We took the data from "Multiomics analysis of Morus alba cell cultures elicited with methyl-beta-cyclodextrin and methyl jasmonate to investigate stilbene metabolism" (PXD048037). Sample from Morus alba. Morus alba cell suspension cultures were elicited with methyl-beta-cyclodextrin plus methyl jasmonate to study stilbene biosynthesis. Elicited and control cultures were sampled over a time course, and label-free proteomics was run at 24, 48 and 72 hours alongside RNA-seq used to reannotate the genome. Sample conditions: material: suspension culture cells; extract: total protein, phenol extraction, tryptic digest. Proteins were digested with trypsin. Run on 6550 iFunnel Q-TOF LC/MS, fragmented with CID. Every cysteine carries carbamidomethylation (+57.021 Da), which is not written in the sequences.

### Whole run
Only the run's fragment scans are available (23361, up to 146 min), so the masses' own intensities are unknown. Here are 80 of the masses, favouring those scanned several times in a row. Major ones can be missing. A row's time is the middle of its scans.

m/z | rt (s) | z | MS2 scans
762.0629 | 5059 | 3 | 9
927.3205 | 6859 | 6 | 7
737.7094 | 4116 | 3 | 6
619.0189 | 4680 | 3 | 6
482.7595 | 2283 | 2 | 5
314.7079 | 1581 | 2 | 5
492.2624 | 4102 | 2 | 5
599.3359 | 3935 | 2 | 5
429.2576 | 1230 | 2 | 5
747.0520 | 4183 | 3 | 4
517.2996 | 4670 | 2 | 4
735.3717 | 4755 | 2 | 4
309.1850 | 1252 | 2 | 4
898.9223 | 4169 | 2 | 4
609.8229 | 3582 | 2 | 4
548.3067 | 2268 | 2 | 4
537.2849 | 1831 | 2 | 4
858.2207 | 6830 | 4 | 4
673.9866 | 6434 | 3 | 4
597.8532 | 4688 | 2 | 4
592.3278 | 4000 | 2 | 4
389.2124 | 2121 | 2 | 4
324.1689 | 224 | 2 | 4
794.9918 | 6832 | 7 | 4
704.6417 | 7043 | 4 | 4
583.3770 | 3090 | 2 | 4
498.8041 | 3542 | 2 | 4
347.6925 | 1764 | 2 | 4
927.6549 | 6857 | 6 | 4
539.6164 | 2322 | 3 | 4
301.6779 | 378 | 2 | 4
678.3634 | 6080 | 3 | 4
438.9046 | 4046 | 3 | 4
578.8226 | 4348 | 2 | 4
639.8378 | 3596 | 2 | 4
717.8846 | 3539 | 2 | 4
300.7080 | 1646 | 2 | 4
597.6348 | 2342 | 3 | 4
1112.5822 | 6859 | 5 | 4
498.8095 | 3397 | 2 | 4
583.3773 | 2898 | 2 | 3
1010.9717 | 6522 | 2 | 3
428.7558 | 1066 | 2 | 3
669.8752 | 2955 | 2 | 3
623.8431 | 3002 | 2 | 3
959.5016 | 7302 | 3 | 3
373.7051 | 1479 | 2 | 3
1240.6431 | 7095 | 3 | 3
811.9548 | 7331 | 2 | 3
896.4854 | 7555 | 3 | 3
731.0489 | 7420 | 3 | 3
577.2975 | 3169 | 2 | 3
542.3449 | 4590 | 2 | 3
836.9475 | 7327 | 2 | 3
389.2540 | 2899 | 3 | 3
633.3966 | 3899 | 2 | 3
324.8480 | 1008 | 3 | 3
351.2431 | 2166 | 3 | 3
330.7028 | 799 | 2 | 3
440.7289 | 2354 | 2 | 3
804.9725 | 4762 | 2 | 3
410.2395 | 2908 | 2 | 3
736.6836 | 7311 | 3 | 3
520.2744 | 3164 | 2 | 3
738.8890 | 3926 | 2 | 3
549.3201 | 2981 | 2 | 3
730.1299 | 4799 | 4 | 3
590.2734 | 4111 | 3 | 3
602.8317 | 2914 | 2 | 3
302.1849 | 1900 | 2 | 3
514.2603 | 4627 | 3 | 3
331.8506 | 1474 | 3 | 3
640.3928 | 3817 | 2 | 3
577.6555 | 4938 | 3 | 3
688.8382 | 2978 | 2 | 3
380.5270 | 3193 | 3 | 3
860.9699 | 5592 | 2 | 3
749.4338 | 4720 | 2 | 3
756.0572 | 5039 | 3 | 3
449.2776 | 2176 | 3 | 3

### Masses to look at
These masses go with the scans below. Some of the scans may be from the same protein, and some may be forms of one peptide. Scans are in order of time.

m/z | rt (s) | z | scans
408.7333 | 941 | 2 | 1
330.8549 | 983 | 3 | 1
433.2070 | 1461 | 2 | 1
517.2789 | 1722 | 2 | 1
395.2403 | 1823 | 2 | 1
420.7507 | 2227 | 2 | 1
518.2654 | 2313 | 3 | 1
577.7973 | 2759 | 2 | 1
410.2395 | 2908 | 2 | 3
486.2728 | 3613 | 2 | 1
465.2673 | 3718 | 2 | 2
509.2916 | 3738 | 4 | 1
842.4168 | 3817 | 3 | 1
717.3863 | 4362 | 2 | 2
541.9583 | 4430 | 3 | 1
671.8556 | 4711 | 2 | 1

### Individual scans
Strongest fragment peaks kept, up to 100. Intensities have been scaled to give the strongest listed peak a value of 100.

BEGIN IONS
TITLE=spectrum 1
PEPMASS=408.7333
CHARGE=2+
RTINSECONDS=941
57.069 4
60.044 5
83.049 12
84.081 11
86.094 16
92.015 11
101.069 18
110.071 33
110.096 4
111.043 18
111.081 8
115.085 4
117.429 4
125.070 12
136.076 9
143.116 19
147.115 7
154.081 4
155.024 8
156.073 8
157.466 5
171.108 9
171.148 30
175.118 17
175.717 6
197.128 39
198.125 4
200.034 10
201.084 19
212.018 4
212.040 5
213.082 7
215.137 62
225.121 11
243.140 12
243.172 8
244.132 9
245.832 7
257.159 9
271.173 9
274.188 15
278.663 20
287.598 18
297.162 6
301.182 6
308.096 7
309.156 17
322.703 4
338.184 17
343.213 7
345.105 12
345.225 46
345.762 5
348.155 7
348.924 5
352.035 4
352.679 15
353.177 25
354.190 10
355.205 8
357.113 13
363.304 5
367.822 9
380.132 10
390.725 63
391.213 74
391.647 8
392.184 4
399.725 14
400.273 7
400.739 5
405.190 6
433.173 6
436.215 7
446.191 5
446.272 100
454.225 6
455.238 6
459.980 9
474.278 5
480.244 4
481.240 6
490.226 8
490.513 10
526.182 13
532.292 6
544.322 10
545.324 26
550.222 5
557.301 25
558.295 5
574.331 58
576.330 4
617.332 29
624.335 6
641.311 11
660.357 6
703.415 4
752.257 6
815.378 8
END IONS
Candidates: no confident match

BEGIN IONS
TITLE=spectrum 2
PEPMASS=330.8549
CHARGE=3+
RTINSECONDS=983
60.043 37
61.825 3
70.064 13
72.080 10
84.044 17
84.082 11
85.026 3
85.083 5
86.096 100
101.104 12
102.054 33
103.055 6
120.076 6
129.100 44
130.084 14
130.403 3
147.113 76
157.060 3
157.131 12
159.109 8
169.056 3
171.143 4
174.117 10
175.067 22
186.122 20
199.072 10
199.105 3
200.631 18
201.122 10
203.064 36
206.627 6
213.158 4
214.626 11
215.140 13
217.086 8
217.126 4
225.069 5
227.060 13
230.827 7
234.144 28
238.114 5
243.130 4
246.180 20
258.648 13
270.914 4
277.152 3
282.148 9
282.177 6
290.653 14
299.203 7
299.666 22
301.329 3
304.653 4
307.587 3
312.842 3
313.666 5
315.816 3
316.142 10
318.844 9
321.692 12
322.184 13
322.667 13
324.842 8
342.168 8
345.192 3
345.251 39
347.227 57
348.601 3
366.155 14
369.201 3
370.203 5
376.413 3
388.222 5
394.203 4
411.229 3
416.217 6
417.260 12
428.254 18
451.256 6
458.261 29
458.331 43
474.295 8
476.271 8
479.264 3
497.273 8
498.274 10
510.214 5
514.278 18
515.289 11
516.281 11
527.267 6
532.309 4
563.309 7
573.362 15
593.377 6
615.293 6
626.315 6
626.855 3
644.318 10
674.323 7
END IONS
Candidates:
#1 GKIESELSK: high
Ion assignments: immonium L/I 86.096; y1 147.113; y3 347.227; y1-H2O 129.100; immonium S 60.043; immonium E 102.054; y4-H2O 458.261; y2 234.144; b2 186.122; b4 428.254; immonium E-H2O 84.044; y1-NH3 130.084; b6(2+) 322.667; b5 515.289; b4(2+) 214.626; b6 644.318; y3(2+) 174.117; b5-H2O 497.273; y4 476.271; b3 299.203; y6-H2O 674.323; y5 563.309; b6-H2O 626.315; b3-NH3 282.177; b6-H2O(2+) 313.666; b7-H2O(2+) 370.203; b4-NH3 411.229

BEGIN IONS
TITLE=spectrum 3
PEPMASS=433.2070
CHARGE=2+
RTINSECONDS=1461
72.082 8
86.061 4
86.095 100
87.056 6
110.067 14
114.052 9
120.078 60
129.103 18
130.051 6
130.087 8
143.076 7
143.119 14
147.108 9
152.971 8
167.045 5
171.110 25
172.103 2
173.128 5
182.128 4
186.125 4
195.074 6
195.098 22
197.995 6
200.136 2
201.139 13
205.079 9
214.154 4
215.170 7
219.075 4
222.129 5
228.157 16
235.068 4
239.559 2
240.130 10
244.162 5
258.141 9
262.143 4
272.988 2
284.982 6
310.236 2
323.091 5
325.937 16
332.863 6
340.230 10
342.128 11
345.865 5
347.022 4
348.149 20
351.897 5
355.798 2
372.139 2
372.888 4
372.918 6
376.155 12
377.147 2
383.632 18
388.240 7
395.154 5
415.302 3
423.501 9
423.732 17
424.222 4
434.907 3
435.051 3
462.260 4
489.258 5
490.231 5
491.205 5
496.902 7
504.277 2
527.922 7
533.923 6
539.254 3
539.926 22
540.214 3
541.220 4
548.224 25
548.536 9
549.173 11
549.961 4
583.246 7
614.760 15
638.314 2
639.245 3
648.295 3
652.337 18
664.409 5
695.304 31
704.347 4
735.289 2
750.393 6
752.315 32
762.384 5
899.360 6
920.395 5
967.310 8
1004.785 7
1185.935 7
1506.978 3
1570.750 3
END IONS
Candidates:
#1 LGFGDNDK: high
Ion assignments: immonium L/I 86.095; immonium F 120.078; y7 752.315; y6 695.304; b2 171.110; y5 548.224; y6(2+) 348.149; y1-H2O 129.103; a2 143.119; y1-NH3 130.087; immonium N 87.056; b5 490.231; y4 491.205; y2 262.143; y7-NH3 735.289

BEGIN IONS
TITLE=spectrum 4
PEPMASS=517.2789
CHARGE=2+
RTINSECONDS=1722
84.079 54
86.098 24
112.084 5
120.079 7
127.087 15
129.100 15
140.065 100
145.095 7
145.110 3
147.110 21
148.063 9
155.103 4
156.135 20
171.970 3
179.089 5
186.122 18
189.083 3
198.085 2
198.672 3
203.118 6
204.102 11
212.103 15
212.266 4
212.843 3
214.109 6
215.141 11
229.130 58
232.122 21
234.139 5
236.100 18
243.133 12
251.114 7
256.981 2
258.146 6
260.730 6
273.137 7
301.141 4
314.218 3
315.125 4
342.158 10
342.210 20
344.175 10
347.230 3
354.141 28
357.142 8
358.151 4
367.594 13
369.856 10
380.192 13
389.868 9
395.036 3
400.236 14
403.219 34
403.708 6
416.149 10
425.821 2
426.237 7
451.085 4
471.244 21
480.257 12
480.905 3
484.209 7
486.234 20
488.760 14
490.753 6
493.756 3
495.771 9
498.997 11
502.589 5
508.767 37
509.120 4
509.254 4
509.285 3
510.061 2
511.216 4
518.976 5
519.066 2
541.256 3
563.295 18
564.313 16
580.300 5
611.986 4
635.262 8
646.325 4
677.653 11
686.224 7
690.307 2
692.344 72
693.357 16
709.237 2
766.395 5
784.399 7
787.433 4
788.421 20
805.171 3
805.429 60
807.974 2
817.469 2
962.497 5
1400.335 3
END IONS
Compared with scan 2, this peptide measures about 43.00 Da heavier. Recurring here: that scan's y3 and y5. Moved by the same mass, divided by the ion's charge: scan 2's b2 to 229.130, b3 to 342.210, b6(2+) to 344.175.
Candidates:
#1 GK(+43.01)IESELSK: fairly high
Ion assignments: y6 692.344; y7 805.429; b2 229.130; immonium K-NH3 84.079; parent-NH3(2+) 508.767; y7(2+) 403.219; immonium L/I 86.098; b3 342.210; y5 563.295; b2-NH3 212.103; y8(2+) 488.760; y8-NH3(2+) 480.257; b6(2+) 344.175; y7-H2O 787.433; a3 314.218; b5-NH3 541.256; y3 347.230

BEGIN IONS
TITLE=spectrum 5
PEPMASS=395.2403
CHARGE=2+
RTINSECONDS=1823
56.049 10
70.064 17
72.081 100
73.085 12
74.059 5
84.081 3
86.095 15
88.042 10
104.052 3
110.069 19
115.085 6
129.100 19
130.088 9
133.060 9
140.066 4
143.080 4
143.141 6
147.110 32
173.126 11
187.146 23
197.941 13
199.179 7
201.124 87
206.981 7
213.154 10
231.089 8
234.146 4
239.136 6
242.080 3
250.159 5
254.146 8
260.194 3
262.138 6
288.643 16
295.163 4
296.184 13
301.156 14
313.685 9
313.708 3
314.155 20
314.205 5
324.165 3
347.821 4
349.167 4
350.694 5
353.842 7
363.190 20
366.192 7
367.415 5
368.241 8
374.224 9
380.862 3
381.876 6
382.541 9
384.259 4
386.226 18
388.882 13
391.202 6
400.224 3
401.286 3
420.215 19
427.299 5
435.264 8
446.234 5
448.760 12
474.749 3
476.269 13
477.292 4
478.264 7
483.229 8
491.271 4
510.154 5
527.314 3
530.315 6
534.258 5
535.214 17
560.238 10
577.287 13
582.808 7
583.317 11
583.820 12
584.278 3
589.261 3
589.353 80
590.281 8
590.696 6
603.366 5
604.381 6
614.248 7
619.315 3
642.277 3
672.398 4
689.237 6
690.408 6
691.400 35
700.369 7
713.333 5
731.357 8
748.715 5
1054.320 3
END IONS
Candidates:
#1 VTILTDK: high
Ion assignments: immonium V 72.081; b2 201.124; y5 589.353; y1 147.110; y3 363.190; y1-H2O 129.100; immonium L/I 86.095; y4 476.269; immonium V 13C 73.085; a2 173.126; y1-NH3 130.088; y6 690.408; y2 262.138; b4 427.299; b3 314.205; immonium T 74.059; y6-H2O 672.398; immonium K-NH3 84.081

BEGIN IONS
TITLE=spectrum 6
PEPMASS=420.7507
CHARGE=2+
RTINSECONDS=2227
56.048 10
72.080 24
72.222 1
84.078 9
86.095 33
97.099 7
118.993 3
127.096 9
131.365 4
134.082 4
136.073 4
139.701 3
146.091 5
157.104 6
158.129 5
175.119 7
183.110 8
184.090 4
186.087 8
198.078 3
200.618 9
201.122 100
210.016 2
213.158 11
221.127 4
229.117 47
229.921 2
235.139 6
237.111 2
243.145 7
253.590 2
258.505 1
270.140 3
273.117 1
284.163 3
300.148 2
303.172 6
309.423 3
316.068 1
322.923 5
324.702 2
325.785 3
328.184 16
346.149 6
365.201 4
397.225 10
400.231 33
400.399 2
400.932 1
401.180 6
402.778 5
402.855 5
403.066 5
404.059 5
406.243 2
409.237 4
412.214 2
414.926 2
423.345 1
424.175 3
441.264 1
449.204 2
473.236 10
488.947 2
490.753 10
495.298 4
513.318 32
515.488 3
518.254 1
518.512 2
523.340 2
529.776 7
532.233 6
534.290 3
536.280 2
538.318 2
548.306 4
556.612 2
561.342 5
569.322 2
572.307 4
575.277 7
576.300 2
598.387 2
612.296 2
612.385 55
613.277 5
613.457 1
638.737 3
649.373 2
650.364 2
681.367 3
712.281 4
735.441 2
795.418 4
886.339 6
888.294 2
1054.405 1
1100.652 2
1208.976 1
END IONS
Candidates:
#1 DIVIPQR: fairly high
Ion assignments: a2 201.122; y5 612.385; b2 229.117; immonium L/I 86.095; y3 400.231; y4 513.318; immonium V 72.080; b3 328.184; int(IV) 213.158; y1 175.119; y2 303.172; y4-H2O 495.298; b5 538.318; b4 441.264

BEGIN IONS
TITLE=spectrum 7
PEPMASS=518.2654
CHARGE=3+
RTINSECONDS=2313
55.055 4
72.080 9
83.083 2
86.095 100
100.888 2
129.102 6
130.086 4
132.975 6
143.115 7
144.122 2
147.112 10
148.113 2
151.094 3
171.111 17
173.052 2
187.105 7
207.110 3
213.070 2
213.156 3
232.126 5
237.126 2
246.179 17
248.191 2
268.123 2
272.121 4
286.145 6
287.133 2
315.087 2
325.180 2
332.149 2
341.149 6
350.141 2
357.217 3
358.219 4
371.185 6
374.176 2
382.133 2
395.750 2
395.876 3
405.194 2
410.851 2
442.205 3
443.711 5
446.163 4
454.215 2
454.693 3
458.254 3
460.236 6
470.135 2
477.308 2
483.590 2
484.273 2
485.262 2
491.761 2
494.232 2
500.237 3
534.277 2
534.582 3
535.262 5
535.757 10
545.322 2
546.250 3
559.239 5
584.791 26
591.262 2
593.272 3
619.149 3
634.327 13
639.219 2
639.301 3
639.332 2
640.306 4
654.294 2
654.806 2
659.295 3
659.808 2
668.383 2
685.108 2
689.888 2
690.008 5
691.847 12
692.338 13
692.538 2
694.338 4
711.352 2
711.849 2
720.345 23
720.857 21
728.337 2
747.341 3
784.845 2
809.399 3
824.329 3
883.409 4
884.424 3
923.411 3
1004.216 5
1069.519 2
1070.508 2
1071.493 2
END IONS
Candidates:
#1 LGDVVSVHQCPDVK: high
Ion assignments: immonium L/I 86.095; y10(2+) 584.791; y13(2+) 720.345; b2 171.111; y2 246.179; y11(2+) 634.327; y12(2+) 691.847; y1 147.112; immonium V 72.080; a2 143.115; b3 286.145; y1-H2O 129.102; y9(2+) 535.262; int(GDV) 272.121; y7 883.409; y1-NH3 130.086; y7(2+) 442.205; y4 458.254; y13-NH3(2+) 711.849; y13-H2O(2+) 711.352; b12(2+) 654.294; y9 1069.519; b5 484.273; y6-H2O 728.337

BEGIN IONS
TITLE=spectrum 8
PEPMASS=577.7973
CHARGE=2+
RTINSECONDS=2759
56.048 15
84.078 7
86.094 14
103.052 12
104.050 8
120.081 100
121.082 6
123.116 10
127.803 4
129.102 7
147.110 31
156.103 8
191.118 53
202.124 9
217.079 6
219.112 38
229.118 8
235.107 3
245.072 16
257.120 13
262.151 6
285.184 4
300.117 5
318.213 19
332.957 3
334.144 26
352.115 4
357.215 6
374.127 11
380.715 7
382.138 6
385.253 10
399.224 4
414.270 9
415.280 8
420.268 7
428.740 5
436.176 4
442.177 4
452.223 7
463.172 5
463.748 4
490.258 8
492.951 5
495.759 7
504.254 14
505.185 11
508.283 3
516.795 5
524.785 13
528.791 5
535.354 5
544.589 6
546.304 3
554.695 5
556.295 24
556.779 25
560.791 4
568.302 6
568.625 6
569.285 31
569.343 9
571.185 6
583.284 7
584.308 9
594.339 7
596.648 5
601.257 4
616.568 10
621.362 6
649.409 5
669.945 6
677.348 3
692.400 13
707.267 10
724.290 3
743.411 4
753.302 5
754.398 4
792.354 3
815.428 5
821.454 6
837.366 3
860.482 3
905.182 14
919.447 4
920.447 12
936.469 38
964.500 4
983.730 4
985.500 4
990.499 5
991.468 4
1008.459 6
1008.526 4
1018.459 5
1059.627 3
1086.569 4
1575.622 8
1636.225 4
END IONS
Candidates:
#1 FADENFIK(+43.01)K: fairly high
Ion assignments: immonium F 120.081; a2 191.118; b2 219.112; y7 936.469; parent-NH3(2+) 569.285; y1 147.110; b3 334.144; y2 318.213; int(DE) 245.072; immonium L/I 86.094; y8(2+) 504.254; y5 692.400; b6-NH3 707.267; y3-NH3 414.270; y1-H2O 129.102; immonium F 13C 121.082; int(DE-CO) 217.079; y6 821.454; b8 1008.459; b4 463.172; y8-NH3 990.499; y7-NH3 919.447; b8-NH3 991.468; b6 724.290; b7 837.366

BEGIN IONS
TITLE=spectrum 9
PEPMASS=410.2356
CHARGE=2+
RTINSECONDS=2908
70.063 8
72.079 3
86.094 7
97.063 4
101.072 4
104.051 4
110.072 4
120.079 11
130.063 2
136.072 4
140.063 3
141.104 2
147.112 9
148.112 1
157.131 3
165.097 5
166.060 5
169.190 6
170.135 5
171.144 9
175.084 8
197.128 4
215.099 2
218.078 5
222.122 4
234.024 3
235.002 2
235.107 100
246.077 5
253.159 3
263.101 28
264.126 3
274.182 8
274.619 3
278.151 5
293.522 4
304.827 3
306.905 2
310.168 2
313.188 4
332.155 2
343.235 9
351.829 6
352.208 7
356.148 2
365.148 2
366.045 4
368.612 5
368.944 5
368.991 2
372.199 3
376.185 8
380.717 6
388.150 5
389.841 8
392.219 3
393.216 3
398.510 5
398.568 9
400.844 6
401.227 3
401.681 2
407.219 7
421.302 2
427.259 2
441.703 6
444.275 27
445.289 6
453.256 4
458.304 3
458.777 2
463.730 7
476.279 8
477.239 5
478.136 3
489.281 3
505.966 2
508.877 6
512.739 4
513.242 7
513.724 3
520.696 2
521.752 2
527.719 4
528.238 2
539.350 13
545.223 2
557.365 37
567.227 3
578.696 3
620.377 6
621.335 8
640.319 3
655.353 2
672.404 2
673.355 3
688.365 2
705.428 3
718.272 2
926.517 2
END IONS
Candidates:
#1 DFLTPVK: medium
Ion assignments: a2 235.107; y5 557.365; b2 263.101; y4 444.275; y5-H2O 539.350; immonium F 120.079; y1 147.112; y3 343.235; b3 376.185; immonium P 70.063; immonium L/I 86.094; b4 477.239; int(PV) 197.128; immonium V 72.079; parent-H2O(2+) 401.227; b6 673.355; y4-NH3 427.259; b6-H2O 655.353

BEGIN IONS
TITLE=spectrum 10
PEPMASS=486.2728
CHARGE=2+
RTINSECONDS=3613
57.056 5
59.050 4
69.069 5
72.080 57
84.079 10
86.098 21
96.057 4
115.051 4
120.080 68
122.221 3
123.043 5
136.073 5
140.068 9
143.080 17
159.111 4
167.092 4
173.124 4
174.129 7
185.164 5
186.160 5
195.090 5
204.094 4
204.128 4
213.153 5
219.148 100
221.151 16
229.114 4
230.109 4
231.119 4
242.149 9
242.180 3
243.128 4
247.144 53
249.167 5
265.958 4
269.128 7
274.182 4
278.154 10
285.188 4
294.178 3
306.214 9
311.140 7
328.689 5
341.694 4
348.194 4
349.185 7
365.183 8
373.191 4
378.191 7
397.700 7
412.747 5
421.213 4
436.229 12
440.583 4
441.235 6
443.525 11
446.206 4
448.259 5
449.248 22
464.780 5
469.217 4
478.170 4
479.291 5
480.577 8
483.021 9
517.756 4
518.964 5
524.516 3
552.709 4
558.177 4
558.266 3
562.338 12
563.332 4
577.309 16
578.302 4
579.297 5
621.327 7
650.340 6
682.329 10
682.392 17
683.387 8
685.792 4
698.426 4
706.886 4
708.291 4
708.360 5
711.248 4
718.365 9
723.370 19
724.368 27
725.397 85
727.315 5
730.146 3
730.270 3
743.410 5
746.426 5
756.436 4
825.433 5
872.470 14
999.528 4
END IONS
Candidates:
#1 VFYLK(+43.01)MK: medium
#2 VFYLKMK(+43.01): very low
Too few site-determining ions to place the modification firmly.
Ion assignments, taking the likeliest candidate: a2 219.148; y5 725.397; immonium F 120.080; immonium V 72.080; b2 247.144; immonium L/I 86.098; y6 872.470; y4 562.338; y2 278.154; int(FY) 311.140; b6 825.433; int(YLK(+43.01)M) 579.297; immonium Y 136.073

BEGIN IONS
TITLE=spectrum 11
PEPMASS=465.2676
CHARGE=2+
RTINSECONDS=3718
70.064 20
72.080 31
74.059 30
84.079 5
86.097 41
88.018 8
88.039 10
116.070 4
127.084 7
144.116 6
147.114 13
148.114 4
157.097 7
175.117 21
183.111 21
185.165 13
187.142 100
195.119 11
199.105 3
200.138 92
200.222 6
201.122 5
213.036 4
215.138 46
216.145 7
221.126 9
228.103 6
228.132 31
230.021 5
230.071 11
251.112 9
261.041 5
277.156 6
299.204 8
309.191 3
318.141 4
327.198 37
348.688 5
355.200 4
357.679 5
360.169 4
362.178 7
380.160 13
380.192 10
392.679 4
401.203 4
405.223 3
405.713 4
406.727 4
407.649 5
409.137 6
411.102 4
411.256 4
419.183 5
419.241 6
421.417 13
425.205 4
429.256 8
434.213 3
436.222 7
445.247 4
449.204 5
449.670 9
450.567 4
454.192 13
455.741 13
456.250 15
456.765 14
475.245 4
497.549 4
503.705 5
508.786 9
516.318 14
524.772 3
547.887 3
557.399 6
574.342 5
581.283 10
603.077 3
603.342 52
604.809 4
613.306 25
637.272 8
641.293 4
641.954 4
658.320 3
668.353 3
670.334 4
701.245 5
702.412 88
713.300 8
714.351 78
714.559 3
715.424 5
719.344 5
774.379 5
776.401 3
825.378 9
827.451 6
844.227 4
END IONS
Candidates: unknown

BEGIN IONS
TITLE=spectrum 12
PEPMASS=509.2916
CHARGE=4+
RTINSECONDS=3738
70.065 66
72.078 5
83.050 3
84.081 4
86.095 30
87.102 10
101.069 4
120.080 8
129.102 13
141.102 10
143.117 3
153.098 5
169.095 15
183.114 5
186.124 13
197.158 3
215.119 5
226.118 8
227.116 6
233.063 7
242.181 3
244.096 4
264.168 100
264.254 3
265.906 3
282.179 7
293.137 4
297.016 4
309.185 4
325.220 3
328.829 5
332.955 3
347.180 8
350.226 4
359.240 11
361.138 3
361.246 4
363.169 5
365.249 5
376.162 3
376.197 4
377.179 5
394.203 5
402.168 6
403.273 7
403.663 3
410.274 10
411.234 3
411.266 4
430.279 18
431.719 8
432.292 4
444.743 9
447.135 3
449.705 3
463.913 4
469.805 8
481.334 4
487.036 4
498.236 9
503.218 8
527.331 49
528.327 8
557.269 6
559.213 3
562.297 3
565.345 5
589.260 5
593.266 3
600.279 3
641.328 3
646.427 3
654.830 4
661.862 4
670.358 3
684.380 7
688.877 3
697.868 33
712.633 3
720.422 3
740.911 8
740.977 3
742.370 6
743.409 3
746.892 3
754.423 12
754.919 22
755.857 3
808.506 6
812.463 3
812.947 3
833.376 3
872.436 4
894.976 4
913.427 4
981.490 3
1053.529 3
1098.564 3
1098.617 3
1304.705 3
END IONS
Candidates:
#1 GKPQPSFEQVKPALPALAR: high
Ion assignments: y5(2+) 264.168; immonium P 70.065; y5 527.331; b13(2+) 697.868; immonium L/I 86.095; b14(2+) 13C 754.919; y4 430.279; b2-NH3 169.095; b2 186.124; b14(2+) 754.423; y3 359.240; int(KPAL) 410.274; int(PQ) 226.118; immonium F 120.080; int(PAL) 282.179; int(PQPSF) 557.269; y8 808.506; b4-NH3 394.203; int(PSFEQ) 589.260; immonium V 72.078; immonium K-NH3 84.081; b10 1098.564; b13-H2O(2+) 688.877; b4 411.234; b9-H2O 981.490; y13(2+) 720.422; y15(2+) 812.463

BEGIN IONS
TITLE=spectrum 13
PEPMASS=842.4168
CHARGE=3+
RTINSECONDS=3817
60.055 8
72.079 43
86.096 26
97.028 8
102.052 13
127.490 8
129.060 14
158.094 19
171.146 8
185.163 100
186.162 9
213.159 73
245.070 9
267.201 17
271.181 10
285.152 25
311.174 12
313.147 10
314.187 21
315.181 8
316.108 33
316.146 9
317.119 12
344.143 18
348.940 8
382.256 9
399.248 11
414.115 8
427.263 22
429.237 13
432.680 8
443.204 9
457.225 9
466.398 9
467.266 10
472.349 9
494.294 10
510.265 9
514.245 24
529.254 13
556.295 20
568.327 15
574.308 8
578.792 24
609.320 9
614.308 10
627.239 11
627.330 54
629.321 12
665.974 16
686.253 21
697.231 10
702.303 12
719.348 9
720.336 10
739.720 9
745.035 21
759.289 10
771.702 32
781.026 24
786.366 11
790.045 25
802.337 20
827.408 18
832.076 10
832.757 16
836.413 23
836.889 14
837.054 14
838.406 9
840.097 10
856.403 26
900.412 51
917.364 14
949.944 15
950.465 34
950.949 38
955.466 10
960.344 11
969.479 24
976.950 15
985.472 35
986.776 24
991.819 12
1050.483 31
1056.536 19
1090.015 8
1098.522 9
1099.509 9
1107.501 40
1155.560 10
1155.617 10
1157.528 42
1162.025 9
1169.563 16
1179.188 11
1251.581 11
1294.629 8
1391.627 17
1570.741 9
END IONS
Candidates:
#1 LVVDEAVNDDNSVVSLHPNTMEK: high
Ion assignments: a2 185.163; b2 213.159; b6 627.330; y16(2+) 900.412; immonium V 72.079; y20(2+) 1107.501; y18(2+) 985.472; immonium L/I 86.096; y7 856.403; int(AVN) 285.152; y8 969.479; parent-H2O(3+) 836.413; b4 427.263; b5 556.295; int(VDE) 344.143; y18-NH3(2+) 976.950; y17(2+) 949.944; y6-NH3 702.303; int(PNT) 313.147; b9 955.466; y10 1155.560; y14 1570.741; b6-H2O 609.320; y6 719.348

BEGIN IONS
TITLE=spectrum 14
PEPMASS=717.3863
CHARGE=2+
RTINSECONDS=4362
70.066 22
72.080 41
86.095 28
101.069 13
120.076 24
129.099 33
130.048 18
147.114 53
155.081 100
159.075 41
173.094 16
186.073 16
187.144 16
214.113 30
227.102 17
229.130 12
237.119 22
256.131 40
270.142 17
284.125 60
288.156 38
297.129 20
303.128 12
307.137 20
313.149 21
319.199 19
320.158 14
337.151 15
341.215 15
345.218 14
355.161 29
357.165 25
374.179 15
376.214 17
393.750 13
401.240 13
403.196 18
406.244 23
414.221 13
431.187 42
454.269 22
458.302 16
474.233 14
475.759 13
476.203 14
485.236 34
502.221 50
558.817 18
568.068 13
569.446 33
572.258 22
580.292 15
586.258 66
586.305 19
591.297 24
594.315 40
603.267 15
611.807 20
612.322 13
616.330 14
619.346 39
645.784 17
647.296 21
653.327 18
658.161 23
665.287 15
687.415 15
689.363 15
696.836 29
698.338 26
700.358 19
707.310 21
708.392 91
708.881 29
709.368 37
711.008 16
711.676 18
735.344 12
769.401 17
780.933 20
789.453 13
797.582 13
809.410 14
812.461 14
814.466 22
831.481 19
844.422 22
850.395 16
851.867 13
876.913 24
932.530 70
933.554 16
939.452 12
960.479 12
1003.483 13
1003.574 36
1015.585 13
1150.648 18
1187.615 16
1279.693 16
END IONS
Candidates:
#1 GPEFATIVNSVTAK: high
Ion assignments: b2 155.081; parent-H2O(2+) 708.392; y9 932.530; b3 284.125; y1 147.114; b5 502.221; b4 431.187; immonium V 72.080; a3 256.131; y6 619.346; int(SVT) 288.156; y10 1003.574; parent-NH3(2+) 708.881; immonium L/I 86.095; b7-H2O 698.338; immonium P 70.066; y8-NH3 814.466; y8 831.481; y3 319.199; a4 403.196; y11 1150.648; y12 1279.693; b6 603.267; a5 474.233; int(FAT) 320.158; y4-NH3 401.240

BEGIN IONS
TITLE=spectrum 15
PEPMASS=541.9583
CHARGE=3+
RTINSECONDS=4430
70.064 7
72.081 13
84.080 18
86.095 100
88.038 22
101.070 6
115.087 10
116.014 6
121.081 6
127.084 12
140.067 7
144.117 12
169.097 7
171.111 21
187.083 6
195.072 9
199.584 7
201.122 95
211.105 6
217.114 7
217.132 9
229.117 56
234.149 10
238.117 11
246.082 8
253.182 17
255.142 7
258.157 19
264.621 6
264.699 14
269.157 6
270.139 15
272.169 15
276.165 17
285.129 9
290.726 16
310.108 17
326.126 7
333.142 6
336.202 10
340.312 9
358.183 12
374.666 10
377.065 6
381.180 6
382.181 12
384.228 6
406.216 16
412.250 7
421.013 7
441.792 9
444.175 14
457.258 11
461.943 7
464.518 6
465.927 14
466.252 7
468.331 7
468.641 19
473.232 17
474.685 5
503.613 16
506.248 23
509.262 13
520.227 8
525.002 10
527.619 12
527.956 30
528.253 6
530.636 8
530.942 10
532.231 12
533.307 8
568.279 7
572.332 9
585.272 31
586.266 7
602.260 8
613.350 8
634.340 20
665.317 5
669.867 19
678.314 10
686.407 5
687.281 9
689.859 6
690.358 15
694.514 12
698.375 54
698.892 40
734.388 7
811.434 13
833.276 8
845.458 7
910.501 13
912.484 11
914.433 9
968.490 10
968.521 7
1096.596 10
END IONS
Candidates:
#1 DIGAK(+43.01)WVILGHSER: fairly high
Ion assignments: immonium L/I 86.095; a2 201.122; b2 229.117; y12(2+) 698.375; y5 585.272; a1 88.038; y10(2+) 634.340; y11(2+) 669.867; y13(3+) 503.613; y8 910.501; y7 811.434; immonium V 72.081; b10 1096.596; y4 528.253; b2-H2O 211.105; y12-NH3(2+) 689.859

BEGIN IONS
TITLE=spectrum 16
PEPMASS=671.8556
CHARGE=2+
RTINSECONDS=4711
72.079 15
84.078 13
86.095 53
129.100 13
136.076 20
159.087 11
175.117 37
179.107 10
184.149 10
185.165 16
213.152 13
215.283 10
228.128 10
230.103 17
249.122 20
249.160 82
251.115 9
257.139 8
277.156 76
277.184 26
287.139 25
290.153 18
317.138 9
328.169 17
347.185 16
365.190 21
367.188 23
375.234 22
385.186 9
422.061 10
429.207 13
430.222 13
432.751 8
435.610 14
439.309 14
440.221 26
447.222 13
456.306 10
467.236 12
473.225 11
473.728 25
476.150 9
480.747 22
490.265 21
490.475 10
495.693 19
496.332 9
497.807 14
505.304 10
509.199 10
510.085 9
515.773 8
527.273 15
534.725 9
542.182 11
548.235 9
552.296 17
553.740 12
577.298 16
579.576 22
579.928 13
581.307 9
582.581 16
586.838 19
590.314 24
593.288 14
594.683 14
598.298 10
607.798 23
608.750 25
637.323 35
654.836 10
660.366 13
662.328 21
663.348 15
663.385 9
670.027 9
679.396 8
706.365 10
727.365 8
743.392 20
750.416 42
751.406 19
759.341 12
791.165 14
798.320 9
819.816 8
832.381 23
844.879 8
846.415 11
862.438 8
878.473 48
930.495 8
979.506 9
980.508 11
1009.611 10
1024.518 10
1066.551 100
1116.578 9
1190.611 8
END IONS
Candidates:
#1 YLSTQLFDSLR: high
Ion assignments: y9 1066.551; a2 249.160; b2 277.156; immonium L/I 86.095; y7 878.473; y6 750.416; y1 175.117; y5 637.323; y10(2+) 590.314; y3 375.234; y4 490.265; immonium Y 136.076; parent-NH3(2+) 663.348; b5 593.288; b4-H2O 447.222; y8 13C 980.508; b6 706.365; y8 979.506; y10-H2O(2+) 581.307

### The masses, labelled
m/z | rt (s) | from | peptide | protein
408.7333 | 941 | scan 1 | unassigned | -
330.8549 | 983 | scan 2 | GKIESELSK | 14-3-3 protein 4 (W9RXJ7)
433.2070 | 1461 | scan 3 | LGFGDNDK | 14-3-3 protein 4 (W9RXJ7)
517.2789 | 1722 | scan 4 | GK(+43.01)IESELSK | 14-3-3 protein 4 (W9RXJ7)
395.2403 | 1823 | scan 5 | VTILTDK | Polyadenylate-binding protein 2 (W9S1J9)
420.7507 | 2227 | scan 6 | DIVIPQR | 14-3-3 protein 4 (W9RXJ7)
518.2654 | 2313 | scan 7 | LGDVVSVHQCPDVK | Cell division cycle protein 48-like protein (W9RWY6)
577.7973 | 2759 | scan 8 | FADENFIK(+43.01)K | Peptidyl-prolyl cis-trans isomerase (W9QSX5)
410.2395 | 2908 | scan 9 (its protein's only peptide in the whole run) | DFLTPVK (uncertain) | Nuclear pore complex protein NUP35 (W9RV02), if the peptide is right (rests on one peptide)
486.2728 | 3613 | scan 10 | VFYLK(+43.01)MK (site uncertain) | 14-3-3 protein 4 (W9RXJ7)
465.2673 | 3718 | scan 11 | unassigned | -
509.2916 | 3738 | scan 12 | GKPQPSFEQVKPALPALAR | Importin subunit alpha (W9R5N1)
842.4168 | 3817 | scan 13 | LVVDEAVNDDNSVVSLHPNTMEK | a variant or close relative of Cell division cycle protein 48-like protein (W9RWY6)
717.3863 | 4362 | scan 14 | GPEFATIVNSVTAK | Triosephosphate isomerase (W9R6S4)
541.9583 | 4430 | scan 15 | DIGAK(+43.01)WVILGHSER | Triosephosphate isomerase (W9R6S4)
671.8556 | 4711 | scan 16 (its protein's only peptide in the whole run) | YLSTQLFDSLR | Cysteine synthase (W9QKD7) (rests on one peptide)

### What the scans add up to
- Scans 2, 3, 4, 6 and 10: 4 peptides of 14-3-3 protein 4 (L484_008661, W9RXJ7, Morus notabilis). These scans cover residues 192-200, 224-230, 491-497 and 632-639 of its 739 residues.
- Scans 7 and 13: 2 peptides of Cell division cycle protein 48-like protein (L484_024355, W9RWY6, Morus notabilis) or of its close relatives.
- Scans 14 and 15: 2 peptides of Triosephosphate isomerase (L484_024951, W9R6S4, Morus notabilis). These scans cover residues 154-167 and 307-320 of its 324 residues.